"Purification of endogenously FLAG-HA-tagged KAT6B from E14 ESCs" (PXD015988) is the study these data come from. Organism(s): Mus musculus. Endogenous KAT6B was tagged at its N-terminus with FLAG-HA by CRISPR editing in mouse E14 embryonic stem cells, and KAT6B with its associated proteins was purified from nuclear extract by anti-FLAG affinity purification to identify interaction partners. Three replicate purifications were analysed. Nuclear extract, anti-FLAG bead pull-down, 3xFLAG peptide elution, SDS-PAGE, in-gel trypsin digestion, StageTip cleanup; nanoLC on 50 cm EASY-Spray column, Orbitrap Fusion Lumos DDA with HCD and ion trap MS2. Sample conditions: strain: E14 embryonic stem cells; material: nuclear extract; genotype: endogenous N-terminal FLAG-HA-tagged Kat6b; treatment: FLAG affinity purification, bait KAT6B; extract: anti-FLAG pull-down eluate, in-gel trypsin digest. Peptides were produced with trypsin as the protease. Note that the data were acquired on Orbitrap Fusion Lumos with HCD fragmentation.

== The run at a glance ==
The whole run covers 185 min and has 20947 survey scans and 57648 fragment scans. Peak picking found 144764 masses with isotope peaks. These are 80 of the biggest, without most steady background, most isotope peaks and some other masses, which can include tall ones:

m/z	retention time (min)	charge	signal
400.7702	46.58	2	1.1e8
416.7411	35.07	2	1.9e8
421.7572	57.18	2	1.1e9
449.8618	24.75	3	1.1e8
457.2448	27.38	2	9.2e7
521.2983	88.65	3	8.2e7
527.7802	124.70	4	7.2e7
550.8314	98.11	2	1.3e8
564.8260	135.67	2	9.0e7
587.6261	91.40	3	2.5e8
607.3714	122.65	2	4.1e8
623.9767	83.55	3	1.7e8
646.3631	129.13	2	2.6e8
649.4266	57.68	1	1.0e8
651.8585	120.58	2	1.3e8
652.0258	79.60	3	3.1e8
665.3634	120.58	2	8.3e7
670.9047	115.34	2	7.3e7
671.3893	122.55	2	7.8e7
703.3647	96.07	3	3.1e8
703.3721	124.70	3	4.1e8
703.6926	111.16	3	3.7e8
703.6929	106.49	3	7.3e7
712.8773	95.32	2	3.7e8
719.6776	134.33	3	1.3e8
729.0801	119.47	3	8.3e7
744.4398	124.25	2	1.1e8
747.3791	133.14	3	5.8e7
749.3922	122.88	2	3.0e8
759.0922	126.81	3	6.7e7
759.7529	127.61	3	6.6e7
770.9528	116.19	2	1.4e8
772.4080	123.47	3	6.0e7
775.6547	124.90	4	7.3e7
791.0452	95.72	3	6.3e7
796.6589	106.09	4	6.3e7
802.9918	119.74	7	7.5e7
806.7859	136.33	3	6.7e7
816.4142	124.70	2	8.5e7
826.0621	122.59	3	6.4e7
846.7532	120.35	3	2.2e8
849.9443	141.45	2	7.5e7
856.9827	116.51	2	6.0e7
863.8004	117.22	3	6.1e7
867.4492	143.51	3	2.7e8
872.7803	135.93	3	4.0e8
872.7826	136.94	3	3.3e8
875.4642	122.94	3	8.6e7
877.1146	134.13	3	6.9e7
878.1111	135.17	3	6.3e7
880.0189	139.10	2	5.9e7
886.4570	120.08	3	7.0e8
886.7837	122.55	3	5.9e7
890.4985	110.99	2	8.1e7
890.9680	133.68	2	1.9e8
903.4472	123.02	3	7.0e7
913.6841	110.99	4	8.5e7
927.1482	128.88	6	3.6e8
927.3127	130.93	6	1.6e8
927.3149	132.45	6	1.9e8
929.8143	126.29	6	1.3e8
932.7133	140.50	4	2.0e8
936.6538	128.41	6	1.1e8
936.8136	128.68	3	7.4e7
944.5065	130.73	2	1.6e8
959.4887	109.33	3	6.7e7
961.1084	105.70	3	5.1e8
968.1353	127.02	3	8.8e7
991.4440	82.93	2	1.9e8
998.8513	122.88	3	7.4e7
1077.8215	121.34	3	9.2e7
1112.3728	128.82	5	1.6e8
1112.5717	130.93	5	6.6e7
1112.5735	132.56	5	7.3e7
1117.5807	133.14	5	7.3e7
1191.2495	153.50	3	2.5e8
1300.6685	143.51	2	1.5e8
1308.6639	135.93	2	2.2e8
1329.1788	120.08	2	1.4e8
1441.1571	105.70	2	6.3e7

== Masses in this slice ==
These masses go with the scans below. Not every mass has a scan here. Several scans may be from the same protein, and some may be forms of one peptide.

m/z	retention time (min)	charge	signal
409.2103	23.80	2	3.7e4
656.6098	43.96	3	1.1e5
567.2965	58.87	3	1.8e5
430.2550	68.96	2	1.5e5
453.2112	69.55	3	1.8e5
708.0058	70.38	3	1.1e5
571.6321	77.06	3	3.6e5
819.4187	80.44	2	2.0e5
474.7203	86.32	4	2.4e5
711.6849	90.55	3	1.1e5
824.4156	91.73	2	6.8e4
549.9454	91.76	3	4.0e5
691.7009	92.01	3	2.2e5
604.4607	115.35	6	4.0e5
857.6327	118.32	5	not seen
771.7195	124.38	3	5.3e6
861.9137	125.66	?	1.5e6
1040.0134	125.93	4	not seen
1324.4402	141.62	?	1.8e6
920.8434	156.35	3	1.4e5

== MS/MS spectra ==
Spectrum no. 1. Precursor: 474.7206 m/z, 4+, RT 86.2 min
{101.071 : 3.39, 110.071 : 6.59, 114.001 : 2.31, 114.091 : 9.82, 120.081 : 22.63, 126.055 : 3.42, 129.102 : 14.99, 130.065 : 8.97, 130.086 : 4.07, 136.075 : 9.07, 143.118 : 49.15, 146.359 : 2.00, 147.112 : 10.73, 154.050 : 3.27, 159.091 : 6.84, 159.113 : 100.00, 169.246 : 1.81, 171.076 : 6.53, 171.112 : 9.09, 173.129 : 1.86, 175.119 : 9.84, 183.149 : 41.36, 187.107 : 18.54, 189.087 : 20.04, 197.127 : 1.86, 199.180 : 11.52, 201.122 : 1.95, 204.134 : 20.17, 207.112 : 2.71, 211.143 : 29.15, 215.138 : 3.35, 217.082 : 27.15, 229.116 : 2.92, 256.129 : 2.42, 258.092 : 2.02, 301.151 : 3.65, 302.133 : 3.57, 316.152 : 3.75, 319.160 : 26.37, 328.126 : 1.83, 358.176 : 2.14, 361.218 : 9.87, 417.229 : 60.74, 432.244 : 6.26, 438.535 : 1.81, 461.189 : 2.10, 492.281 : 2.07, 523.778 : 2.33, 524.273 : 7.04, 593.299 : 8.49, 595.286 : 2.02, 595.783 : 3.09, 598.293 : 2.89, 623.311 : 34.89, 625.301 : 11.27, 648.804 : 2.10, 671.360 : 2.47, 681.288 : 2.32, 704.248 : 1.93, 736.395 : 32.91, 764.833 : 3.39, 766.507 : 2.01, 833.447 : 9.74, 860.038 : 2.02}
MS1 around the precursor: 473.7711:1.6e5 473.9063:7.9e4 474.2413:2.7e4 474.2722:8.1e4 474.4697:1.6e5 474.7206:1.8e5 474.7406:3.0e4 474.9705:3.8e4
Labelled peaks: nothing assigned
Match: not identified

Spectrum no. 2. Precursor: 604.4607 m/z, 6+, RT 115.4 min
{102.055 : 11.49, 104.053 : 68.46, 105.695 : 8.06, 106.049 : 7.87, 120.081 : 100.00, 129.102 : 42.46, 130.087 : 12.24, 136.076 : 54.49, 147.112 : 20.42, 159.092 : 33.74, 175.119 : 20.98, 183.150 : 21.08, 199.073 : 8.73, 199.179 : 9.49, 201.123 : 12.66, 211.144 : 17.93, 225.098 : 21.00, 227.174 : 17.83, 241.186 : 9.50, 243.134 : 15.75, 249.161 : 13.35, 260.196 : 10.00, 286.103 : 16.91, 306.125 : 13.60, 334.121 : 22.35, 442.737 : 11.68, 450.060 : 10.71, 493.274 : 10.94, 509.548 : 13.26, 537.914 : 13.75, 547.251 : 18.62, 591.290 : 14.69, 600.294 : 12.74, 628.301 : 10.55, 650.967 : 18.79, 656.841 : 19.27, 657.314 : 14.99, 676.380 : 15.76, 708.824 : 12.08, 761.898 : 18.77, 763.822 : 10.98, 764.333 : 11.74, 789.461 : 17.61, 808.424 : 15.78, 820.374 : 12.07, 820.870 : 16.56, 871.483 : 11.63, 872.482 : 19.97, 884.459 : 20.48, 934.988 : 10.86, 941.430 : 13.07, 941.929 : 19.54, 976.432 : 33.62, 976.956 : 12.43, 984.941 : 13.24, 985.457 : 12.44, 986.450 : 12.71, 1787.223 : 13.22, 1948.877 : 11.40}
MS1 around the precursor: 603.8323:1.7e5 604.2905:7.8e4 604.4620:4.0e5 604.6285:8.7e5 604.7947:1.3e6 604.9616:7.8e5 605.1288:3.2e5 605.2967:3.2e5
Labelled peaks:
102.055: imm. E
104.053: imm. M
120.081: imm. F
129.102: y1-H2O
130.087: y1-NH3
136.076: imm. Y
147.112: y1
159.092: imm. W
183.150: internal PL-CO
199.179: internal LI-CO
211.144: internal PL
225.098: b2
227.174: internal LI
243.134: internal EL
442.737: y7++
493.274: internal HELI
509.548: b13+++
547.251: b14+++
591.290: y9-H2O++
600.294: y9++
656.841: y10++
761.898: y12++
763.822: b13++
820.374: b14++
820.870: b14++ iso1
884.459: y7
941.430: b16++
941.929: b16++ iso1
976.432: b17-NH3++
984.941: b17++
985.457: b9-H2O
Match: SHFTDKETGQEHELIESMPLLEWFANNYKK
P(correct): 0.90
From: Eukaryotic peptide chain release factor subunit 1 (Etf1, Q8BWY3)

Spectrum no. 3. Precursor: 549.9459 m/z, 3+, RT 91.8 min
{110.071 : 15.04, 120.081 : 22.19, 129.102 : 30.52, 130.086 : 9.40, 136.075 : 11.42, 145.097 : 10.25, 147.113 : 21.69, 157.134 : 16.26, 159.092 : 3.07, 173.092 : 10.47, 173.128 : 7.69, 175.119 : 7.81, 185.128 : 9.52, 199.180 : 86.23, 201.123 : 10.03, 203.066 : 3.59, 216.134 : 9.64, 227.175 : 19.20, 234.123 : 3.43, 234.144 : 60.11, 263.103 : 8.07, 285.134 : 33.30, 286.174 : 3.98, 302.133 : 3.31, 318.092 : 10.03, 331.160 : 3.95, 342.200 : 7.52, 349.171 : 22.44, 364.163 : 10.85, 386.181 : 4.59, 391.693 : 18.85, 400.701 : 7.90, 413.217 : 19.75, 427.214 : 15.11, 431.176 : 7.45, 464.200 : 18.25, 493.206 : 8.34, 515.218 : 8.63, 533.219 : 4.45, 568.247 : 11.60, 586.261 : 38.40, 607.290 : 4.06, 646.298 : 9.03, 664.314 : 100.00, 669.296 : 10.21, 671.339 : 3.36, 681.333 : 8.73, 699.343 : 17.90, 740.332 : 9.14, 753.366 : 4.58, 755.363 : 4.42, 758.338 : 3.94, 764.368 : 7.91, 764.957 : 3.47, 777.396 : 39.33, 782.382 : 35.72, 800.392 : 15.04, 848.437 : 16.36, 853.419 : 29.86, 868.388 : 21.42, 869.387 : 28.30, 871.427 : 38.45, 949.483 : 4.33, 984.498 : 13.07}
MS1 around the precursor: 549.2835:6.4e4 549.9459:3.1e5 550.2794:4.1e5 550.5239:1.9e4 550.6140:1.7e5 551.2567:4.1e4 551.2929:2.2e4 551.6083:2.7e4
Labelled peaks:
110.071: imm. H
120.081: imm. F
129.102: y1-H2O
130.086: y1-NH3
145.097: internal TA-CO
147.113: y1
157.134: internal AL-CO
173.092: internal TA
173.128: internal LS-CO
185.128: internal AL
199.180: internal LL-CO
201.123: internal LS
203.066: internal SD
216.134: y2-H2O
227.175: internal LL
234.144: y2
285.134: b2
286.174: internal ALT
302.133: internal TEA
318.092: internal SDD
331.160: y3-H2O
349.171: y3
386.181: b3
391.693: b7-H2O++
400.701: b7++
427.214: b8-H2O++
431.176: internal LSDD
464.200: y4
533.219: y5-H2O
568.247: b5-H2O
586.261: b5
646.298: y6-H2O
664.314: y6
681.333: b6-H2O
699.343: b6
777.396: y7
782.382: b7-H2O
800.392: b7
848.437: y8
853.419: b8-H2O
871.427: b8
949.483: y9
Match: FHTEALTALLSDDSK
P(correct): 0.99
From: Eukaryotic peptide chain release factor subunit 1 (Etf1, Q8BWY3)

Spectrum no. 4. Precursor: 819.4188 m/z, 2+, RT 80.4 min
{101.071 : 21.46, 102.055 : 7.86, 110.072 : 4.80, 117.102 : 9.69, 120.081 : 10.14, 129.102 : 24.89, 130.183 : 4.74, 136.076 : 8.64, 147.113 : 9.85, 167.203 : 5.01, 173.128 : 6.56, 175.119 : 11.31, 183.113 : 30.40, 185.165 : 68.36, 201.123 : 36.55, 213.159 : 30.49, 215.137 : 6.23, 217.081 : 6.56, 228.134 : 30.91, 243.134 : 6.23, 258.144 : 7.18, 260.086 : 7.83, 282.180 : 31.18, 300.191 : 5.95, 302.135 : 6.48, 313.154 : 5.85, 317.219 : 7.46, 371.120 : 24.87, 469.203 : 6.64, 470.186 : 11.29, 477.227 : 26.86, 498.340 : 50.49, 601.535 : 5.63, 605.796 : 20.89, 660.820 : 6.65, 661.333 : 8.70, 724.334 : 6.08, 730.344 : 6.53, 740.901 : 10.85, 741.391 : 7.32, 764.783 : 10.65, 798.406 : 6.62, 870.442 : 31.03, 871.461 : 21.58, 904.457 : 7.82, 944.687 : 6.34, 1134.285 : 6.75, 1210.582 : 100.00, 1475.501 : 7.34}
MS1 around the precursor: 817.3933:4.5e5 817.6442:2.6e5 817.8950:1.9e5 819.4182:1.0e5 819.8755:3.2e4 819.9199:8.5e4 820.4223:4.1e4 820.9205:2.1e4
Labelled peaks:
101.071: imm. Q
102.055: imm. E
173.128: a2
175.119: y1
183.113: b2-H2O
201.123: b2
228.134: internal VQ
282.180: b3-H2O
300.191: b3
469.203: internal QPEN
498.340: y4
605.796: y10++
660.820: y11-H2O++
870.442: y7
1210.582: y10
Match: VTVQPENPC[Carbamidomethyl]DPLLR
P(correct): 0.90
From: Growth/differentiation factor 3 (Gdf3, Q3ZB19)

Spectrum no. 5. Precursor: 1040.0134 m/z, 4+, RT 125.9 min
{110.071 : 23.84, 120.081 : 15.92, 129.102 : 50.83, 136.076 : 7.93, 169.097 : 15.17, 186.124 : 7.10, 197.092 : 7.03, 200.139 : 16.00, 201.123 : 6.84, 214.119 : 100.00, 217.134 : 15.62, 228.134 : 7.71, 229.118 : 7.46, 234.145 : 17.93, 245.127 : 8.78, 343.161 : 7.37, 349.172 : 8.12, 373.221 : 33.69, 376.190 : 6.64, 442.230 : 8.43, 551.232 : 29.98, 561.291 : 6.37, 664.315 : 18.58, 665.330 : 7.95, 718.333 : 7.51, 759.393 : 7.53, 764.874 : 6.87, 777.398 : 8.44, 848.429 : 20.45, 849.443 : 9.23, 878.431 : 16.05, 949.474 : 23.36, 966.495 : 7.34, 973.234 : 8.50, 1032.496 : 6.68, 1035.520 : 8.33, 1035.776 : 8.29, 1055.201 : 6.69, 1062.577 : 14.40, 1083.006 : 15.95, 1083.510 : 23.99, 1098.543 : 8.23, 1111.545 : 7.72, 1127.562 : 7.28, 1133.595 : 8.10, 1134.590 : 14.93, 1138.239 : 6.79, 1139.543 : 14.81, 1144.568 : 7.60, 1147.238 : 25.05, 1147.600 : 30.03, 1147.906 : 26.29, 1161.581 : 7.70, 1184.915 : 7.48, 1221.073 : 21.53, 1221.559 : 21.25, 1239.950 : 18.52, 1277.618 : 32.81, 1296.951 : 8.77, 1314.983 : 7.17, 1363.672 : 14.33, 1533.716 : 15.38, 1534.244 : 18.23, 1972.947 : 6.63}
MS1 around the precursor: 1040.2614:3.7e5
Against scan 3, the neutral mass is about 2509.21 Da heavier. Shared peaks include scan 3's y2, y3, y6, y7, y8 and y9.
Labelled peaks:
110.071: imm. H
120.081: imm. F
129.102: y1-H2O
136.076: imm. Y
186.124: a2
197.092: b2-NH3
200.139: internal NI-CO
201.123: internal SL
214.119: b2
217.134: internal PF-CO
228.134: internal NI
229.118: internal ID
234.145: y2
245.127: internal PF
343.161: internal NID
349.172: y3
373.221: internal PFK
442.230: b4
551.232: y5
664.315: y6
718.333: b6
759.393: y7-H2O
777.398: y7
848.429: y8
949.474: y9
1032.496: b26+++
1035.520: precursor-H2O++++
1035.776: precursor-NH3++++
1062.577: y10
1083.006: y19++
1083.510: y19++ iso1
1127.562: b29+++
1133.595: y11
1139.543: y20++
1147.238: y30+++
1221.073: y21++
1277.618: y22++
1363.672: y13
1534.244: y27++
Match: VNIDFEPFKPIN[Deamidated]TSLYLC[Carbamidomethyl]DNKFHTEALTALLSDDSK
P(correct): 0.85
Also possible: something else (0.15)
From: Eukaryotic peptide chain release factor subunit 1 (Etf1, Q8BWY3)

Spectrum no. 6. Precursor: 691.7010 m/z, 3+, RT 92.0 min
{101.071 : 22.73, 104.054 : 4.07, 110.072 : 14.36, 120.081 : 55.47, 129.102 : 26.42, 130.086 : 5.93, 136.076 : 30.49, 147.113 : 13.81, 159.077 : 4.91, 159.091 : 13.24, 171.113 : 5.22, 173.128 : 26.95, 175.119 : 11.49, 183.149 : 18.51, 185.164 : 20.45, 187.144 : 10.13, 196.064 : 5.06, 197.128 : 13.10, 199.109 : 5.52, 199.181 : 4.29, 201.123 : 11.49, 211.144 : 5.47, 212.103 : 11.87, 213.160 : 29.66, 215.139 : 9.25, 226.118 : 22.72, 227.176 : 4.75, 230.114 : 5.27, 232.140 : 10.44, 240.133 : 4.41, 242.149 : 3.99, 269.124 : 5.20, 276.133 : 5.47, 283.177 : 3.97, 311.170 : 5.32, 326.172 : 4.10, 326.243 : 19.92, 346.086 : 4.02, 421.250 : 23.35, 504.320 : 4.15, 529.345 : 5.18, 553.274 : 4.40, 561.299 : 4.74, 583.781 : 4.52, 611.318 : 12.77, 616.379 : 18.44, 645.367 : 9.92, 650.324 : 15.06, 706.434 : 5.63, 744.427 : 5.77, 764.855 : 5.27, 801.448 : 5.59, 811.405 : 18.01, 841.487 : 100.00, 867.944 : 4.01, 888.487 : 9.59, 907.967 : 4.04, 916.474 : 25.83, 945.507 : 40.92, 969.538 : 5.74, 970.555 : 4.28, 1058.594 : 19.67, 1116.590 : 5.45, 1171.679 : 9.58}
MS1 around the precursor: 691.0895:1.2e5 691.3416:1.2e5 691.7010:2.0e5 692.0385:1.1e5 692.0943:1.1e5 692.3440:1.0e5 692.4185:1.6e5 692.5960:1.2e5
Labelled peaks:
101.071: a2
120.081: imm. F
175.119: y1
212.103: b3-H2O
230.114: b3
232.140: y2
311.170: b4-H2O
421.250: y8++
529.345: y5
553.274: b7-H2O
616.379: y6
744.427: y7
811.405: b10-NH3
841.487: y8
969.538: y9
Match: AGTVNGAVGTQFQPQSALLGR isolated at M+1
P(correct): 0.90
From: Metastasis-associated protein MTA3 (Mta3, Q924K8)

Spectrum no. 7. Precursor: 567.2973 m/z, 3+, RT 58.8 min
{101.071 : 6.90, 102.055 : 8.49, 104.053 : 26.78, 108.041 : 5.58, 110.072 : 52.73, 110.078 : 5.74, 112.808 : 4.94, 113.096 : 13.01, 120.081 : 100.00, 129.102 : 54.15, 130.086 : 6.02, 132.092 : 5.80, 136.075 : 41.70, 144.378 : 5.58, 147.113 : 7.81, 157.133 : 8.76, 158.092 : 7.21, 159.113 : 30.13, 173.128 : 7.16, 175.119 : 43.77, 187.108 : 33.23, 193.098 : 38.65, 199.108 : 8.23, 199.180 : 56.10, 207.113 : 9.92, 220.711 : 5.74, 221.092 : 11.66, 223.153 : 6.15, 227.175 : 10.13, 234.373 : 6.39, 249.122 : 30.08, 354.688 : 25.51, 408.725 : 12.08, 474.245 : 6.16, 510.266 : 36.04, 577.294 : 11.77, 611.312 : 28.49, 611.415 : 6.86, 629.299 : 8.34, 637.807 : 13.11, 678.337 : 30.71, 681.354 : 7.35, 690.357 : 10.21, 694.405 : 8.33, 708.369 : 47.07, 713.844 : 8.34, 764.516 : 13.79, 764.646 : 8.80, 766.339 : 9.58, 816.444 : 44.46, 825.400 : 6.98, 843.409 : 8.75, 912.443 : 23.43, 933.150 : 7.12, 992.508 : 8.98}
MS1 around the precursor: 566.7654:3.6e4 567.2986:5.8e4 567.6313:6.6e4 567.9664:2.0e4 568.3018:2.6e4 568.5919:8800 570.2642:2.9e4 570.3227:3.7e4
Labelled peaks:
101.071: imm. Q
110.072: imm. H
120.081: imm. F
158.092: y1-NH3
175.119: y1
199.108: internal PT
199.180: a2
227.175: b2
249.122: internal TF
354.688: y6++
510.266: y4
611.312: y5
629.299: y12-NH3++
637.807: y12++
690.357: y6-H2O
708.369: y6
992.508: b10
Match: IIQAHGGTVDPTFTSR
P(correct): 0.90
From: PAX-interacting protein 1 (Paxip1, Q6NZQ4)

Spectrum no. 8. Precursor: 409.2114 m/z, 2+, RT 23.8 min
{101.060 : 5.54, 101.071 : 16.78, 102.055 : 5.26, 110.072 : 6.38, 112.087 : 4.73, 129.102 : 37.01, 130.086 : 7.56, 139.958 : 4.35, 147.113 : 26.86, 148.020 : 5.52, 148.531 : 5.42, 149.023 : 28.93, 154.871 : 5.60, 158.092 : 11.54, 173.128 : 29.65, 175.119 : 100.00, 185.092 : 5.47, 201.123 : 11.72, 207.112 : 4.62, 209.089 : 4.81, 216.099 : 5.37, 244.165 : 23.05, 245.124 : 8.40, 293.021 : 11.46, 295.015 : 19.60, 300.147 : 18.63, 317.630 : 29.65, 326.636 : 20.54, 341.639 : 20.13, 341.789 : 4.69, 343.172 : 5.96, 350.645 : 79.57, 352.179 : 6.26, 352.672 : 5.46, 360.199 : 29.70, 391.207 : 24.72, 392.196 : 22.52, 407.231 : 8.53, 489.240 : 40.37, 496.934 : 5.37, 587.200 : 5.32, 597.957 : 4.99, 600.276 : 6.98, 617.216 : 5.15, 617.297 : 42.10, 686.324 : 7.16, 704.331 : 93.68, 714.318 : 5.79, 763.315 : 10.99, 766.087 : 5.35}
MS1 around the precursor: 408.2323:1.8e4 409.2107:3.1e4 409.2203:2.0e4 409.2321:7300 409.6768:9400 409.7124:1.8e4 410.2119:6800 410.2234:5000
Labelled peaks:
101.071: imm. Q
102.055: imm. E
112.087: imm. R-NH3
158.092: y1-NH3
173.128: a2
175.119: y1
201.123: b2
216.099: internal SQ
245.124: y4++
300.147: y5-H2O++
343.172: y3-NH3
352.672: y6++
360.199: y3
489.240: y4
600.276: y5-NH3
617.297: y5
686.324: y6-H2O
704.331: y6
Match: ISQEGQR
P(correct): 0.98
From: Trifunctional enzyme subunit alpha, mitochondrial (Hadha, Q8BMS1)

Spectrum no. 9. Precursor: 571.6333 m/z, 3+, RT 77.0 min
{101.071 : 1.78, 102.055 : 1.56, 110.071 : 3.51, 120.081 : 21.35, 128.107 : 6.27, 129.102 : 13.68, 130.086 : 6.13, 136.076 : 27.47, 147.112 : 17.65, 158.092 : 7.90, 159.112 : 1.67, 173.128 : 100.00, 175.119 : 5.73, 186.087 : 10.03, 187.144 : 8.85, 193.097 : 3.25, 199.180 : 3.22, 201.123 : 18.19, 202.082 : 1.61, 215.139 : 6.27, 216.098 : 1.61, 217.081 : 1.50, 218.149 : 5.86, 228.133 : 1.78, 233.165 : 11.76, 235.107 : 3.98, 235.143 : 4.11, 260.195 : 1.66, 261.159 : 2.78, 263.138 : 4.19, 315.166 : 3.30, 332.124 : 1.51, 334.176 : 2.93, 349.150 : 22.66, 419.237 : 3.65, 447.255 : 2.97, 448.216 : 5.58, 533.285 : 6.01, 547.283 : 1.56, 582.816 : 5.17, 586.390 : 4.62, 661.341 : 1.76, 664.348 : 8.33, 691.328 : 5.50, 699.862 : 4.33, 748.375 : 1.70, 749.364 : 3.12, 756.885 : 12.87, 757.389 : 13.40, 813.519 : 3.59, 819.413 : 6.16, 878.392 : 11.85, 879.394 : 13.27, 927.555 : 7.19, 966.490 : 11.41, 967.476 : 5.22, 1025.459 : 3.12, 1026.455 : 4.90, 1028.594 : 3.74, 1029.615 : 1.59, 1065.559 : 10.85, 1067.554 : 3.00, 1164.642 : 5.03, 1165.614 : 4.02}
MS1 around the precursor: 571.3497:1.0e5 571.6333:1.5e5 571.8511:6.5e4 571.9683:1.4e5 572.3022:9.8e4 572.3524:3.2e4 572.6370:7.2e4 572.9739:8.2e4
Labelled peaks:
102.055: imm. E
120.081: imm. F
129.102: y1-H2O
130.086: y1-NH3
136.076: imm. Y
147.112: y1
158.092: internal NA-CO
173.128: a2
186.087: internal NA
201.123: b2
217.081: internal ES
218.149: y2
228.133: internal IN
235.107: internal AY
235.143: internal YV-CO
263.138: internal YV
315.166: b3
334.176: internal AYV
349.150: internal NAY
447.255: y5
448.216: internal NAYV
533.285: y10++
582.816: y11++
664.348: y12++
691.328: y7
699.862: y13++
748.375: b14++
756.885: y14++
757.389: y14++ iso1
819.413: y8
966.490: y9
1065.559: y10
Match: SINAYVVFKDESAAAK
P(correct): 0.99
From: RNA-binding protein 34 (Rbm34, Q8C5L7)

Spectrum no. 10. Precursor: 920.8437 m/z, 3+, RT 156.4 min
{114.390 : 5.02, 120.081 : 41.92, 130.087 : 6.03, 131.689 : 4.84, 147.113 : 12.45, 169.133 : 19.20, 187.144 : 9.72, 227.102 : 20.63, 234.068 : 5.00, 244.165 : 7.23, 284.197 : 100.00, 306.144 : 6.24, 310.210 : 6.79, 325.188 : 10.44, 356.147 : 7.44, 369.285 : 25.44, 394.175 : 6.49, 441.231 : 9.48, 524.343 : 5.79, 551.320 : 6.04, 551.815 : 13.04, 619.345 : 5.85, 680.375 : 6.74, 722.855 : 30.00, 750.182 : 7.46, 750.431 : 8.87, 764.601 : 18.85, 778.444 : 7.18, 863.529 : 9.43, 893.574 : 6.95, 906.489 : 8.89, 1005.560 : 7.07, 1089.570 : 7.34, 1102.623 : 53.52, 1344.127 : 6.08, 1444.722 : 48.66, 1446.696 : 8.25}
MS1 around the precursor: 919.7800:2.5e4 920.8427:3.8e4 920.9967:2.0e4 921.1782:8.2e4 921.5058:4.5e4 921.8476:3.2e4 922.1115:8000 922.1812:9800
Labelled peaks:
120.081: imm. F
130.087: y1-NH3
147.113: y1
187.144: a2
227.102: internal PE
284.197: a3
306.144: internal FTG
310.210: internal PLV
325.188: internal PVQ
441.231: b4
551.320: y4
551.815: y9++
680.375: internal PVQVQQ
778.444: y6
906.489: y7
1005.560: y8
1102.623: y9
Match: LTPELTPLVLFTGFEPVQVQQYIK
P(correct): 0.90
From: PAX-interacting protein 1 (Paxip1, Q6NZQ4)

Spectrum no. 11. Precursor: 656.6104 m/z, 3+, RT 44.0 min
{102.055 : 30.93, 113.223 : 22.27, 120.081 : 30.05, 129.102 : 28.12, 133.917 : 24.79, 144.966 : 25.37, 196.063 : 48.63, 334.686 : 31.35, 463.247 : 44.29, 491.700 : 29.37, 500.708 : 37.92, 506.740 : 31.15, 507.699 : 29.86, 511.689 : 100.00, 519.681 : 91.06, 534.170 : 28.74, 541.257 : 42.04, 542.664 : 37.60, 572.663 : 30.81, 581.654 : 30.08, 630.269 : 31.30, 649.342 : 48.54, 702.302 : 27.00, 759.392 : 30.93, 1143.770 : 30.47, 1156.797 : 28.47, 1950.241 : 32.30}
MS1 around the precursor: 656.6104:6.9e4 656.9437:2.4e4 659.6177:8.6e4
Labelled peaks:
102.055: imm. E
129.102: y1-H2O
463.247: y4
649.342: y6
702.302: b6
Match: KLDDDDDDEEESVSQTK
P(correct): 0.60
Also possible: something else (0.40)
From: RNA-binding protein 34 (Rbm34, Q8C5L7), if the peptide is right

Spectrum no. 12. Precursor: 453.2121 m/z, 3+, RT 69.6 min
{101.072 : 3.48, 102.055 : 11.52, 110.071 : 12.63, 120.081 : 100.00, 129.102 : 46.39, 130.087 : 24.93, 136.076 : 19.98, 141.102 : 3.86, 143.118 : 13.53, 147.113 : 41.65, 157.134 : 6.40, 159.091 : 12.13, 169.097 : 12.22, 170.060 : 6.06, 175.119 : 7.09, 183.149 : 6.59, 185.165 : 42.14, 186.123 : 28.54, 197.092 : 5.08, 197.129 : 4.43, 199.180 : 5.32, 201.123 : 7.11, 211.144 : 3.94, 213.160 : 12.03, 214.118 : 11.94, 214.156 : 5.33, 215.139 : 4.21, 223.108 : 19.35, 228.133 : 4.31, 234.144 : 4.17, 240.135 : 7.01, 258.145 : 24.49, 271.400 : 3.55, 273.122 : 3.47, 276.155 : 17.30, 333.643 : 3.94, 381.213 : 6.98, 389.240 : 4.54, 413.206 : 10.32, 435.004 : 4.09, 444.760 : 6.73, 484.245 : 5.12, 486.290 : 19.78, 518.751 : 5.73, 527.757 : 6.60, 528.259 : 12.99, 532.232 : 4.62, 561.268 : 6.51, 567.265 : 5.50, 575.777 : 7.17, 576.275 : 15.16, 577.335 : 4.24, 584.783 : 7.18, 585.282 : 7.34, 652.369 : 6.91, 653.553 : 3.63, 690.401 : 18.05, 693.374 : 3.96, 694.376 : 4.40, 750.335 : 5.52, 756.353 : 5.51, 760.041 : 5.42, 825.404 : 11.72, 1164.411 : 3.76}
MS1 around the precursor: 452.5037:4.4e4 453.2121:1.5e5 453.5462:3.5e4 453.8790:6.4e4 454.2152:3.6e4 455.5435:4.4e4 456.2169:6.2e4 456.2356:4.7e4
Labelled peaks: nothing assigned
Match: no confident match

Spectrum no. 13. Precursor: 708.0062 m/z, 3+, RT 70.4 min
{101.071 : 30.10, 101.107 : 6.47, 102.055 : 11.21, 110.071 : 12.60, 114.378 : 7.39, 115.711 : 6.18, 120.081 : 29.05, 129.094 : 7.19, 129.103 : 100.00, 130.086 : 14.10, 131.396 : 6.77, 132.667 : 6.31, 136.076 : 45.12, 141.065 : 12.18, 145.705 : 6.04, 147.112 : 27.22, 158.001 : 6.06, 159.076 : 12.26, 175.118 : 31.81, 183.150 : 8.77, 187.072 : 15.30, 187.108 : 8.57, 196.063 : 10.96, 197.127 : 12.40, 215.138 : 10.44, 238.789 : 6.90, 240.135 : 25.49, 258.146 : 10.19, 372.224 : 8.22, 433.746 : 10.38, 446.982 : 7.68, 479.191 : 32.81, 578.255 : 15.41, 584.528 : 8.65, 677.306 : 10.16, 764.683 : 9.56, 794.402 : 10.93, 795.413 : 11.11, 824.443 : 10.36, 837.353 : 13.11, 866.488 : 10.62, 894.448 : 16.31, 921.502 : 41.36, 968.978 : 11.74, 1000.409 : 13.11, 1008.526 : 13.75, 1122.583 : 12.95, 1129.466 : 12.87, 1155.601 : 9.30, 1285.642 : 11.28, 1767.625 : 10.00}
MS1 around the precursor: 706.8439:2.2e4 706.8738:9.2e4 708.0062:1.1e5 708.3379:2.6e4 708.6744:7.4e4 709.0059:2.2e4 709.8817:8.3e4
Labelled peaks:
101.071: imm. Q
101.107: imm. K
102.055: imm. E
129.103: y1-H2O
130.086: y1-NH3
136.076: imm. Y
147.112: y1
159.076: a2
187.072: b2
258.146: a3
479.191: y4
578.255: y5
795.413: b7
837.353: y7
1000.409: y8
1122.583: b10
1129.466: y9
1285.642: b11
Match: ADVQRPQVVEYC[Carbamidomethyl]VVC[Carbamidomethyl]GDK
P(correct): 0.90
From: Nuclear receptor subfamily 2 group C member 2 (Nr2c2, P49117)

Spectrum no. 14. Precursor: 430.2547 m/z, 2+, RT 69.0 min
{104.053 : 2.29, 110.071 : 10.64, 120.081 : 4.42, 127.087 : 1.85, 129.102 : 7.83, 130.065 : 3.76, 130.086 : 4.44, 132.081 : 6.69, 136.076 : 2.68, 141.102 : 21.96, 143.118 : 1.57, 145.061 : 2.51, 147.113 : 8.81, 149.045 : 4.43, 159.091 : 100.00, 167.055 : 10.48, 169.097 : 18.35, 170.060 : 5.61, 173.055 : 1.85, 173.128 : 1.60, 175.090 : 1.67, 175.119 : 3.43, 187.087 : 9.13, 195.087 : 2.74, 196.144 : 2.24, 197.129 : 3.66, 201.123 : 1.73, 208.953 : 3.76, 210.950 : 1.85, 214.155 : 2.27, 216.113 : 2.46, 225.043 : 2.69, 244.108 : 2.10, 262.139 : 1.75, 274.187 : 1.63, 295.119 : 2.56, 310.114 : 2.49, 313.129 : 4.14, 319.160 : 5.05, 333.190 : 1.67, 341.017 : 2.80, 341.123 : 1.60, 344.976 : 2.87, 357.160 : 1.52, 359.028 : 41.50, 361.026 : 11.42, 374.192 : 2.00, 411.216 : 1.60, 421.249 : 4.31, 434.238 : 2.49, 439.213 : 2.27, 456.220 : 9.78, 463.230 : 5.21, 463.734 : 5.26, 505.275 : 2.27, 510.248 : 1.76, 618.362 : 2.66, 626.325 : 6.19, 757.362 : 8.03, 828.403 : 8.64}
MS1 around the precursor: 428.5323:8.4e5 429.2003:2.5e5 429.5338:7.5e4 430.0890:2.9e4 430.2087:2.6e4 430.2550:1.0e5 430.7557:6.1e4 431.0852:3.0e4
Labelled peaks:
129.102: y1-H2O
130.086: y1-NH3
147.113: y1
159.091: imm. W
214.155: a2
333.190: y2
421.249: precursor-H2O++
434.238: y3
505.275: y4
618.362: y5
Match: QLLATWK
P(correct): 0.98
From: PAX-interacting protein 1 (Paxip1, Q6NZQ4)

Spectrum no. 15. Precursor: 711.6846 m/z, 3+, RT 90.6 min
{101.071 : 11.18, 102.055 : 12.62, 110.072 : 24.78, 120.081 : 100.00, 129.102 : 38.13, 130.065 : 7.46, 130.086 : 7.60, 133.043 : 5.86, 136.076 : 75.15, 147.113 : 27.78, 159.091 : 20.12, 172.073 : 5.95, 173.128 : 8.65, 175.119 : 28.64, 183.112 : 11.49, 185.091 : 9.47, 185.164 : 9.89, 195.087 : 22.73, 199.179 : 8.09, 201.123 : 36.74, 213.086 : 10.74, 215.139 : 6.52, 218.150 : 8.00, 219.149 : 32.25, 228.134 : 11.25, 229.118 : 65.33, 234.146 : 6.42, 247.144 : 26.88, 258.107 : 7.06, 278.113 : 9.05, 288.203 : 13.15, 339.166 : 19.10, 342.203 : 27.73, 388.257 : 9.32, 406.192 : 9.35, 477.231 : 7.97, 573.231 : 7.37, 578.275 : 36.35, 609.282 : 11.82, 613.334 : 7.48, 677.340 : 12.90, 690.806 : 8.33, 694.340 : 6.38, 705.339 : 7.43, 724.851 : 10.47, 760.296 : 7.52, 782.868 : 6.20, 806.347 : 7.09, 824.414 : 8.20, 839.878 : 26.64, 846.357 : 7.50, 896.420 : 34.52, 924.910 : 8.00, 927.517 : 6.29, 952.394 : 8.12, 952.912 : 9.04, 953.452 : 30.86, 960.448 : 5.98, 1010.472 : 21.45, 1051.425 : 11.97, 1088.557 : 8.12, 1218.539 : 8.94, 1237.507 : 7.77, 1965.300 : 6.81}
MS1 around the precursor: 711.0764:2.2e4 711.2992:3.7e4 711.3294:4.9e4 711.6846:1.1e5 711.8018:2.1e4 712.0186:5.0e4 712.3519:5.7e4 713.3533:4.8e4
Labelled peaks:
102.055: imm. E
129.102: y1-H2O
130.086: y1-NH3
133.043: imm. C(cam)
147.113: y1
201.123: a2
218.150: y2
229.118: b2
258.107: internal AEG
342.203: b3
388.257: y4
724.851: y13++
839.878: y15++
896.420: y16++
960.448: y9
1010.472: y18++
1088.557: y10
Match: IDLLDDSC[Carbamidomethyl]IKNEEAEGLAK
P(correct): 0.99
From: Ras-related protein Rab-23 (Rab23, P35288)

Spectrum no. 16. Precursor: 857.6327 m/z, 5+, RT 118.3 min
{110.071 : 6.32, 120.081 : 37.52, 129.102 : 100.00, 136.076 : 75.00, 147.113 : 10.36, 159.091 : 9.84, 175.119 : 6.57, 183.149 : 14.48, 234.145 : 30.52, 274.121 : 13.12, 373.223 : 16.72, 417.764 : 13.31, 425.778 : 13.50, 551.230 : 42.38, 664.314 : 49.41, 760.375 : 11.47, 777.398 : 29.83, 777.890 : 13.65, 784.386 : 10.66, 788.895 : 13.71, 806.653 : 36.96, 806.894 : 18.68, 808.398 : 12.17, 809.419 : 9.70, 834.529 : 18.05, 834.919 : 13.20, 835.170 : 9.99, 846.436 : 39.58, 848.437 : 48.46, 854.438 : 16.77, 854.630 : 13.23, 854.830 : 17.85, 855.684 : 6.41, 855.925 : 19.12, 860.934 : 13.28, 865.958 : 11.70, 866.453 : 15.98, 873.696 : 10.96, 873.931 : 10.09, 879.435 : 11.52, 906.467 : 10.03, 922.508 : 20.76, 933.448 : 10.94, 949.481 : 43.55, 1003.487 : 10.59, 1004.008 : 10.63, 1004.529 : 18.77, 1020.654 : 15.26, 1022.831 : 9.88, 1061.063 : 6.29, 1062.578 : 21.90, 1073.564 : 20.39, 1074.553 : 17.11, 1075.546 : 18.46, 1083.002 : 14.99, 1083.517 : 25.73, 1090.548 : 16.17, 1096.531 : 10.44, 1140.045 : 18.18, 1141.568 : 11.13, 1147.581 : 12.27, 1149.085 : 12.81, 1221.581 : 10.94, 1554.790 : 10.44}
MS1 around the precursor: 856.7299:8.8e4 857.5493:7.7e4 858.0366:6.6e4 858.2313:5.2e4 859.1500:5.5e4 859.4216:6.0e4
Against scan 3, this peptide measures about 2636.31 Da heavier. The peaks in common include that scan's y1, y2, y6, y7, y8 and y9.
Labelled peaks:
110.071: imm. H
120.081: imm. F
129.102: y1-H2O
136.076: imm. Y
147.113: y1
234.145: y2
274.121: internal LC[Carbamidomethyl]
373.223: internal PFK
551.230: y5
664.314: y6
760.375: y7-NH3
777.398: y7
846.436: b7
848.437: y8
865.958: b15++
866.453: b15++ iso1
922.508: b16++
949.481: y9
1022.831: y27+++
1062.578: y10
1083.002: y19++
1090.548: b9
Match: KVNIDFEPFKPINTSLYLC[Carbamidomethyl]DNKFHTEALTALLSDDSK
P(correct): 0.90
From: Eukaryotic peptide chain release factor subunit 1 (Etf1, Q8BWY3)

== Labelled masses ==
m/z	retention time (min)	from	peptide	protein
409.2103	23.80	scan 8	ISQEGQR	Hadha
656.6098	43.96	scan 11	KLDDDDDDEEESVSQTK (uncertain)	Rbm34, if the peptide is right
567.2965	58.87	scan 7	IIQAHGGTVDPTFTSR	Paxip1
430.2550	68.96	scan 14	QLLATWK	Paxip1
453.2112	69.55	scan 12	unlabelled	-
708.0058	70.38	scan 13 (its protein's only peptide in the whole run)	ADVQRPQVVEYC[Carbamidomethyl]VVC[Carbamidomethyl]GDK	Nr2c2 (rests on one peptide)
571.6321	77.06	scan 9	SINAYVVFKDESAAAK	Rbm34
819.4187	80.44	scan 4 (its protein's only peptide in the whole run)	VTVQPENPC[Carbamidomethyl]DPLLR	Gdf3 (rests on one peptide)
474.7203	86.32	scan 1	unlabelled	-
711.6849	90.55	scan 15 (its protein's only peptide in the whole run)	IDLLDDSC[Carbamidomethyl]IKNEEAEGLAK	Rab23 (rests on one peptide)
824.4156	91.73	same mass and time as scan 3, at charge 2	FHTEALTALLSDDSK	Etf1
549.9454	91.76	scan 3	FHTEALTALLSDDSK	Etf1
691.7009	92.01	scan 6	AGTVNGAVGTQFQPQSALLGR isolated at M+1	Mta3
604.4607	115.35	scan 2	SHFTDKETGQEHELIESMPLLEWFANNYKK	Etf1
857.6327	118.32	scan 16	KVNIDFEPFKPINTSLYLC[Carbamidomethyl]DNKFHTEALTALLSDDSK	Etf1
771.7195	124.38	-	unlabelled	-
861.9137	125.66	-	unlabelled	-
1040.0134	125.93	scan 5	VNIDFEPFKPIN[Deamidated]TSLYLC[Carbamidomethyl]DNKFHTEALTALLSDDSK	Etf1
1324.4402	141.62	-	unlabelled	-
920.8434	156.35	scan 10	LTPELTPLVLFTGFEPVQVQQYIK	Paxip1

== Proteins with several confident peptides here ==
- Scans 2, 3, 5 and 16: 4 peptides of Eukaryotic peptide chain release factor subunit 1 (Etf1, Q8BWY3). These scans cover residues 109-145 and 355-384 of its 437 residues.
- Scans 7, 10 and 14: 3 peptides of PAX-interacting protein 1 (Paxip1, Q6NZQ4). These scans cover residues 611-617, 619-634 and 848-871 of its 1056 residues.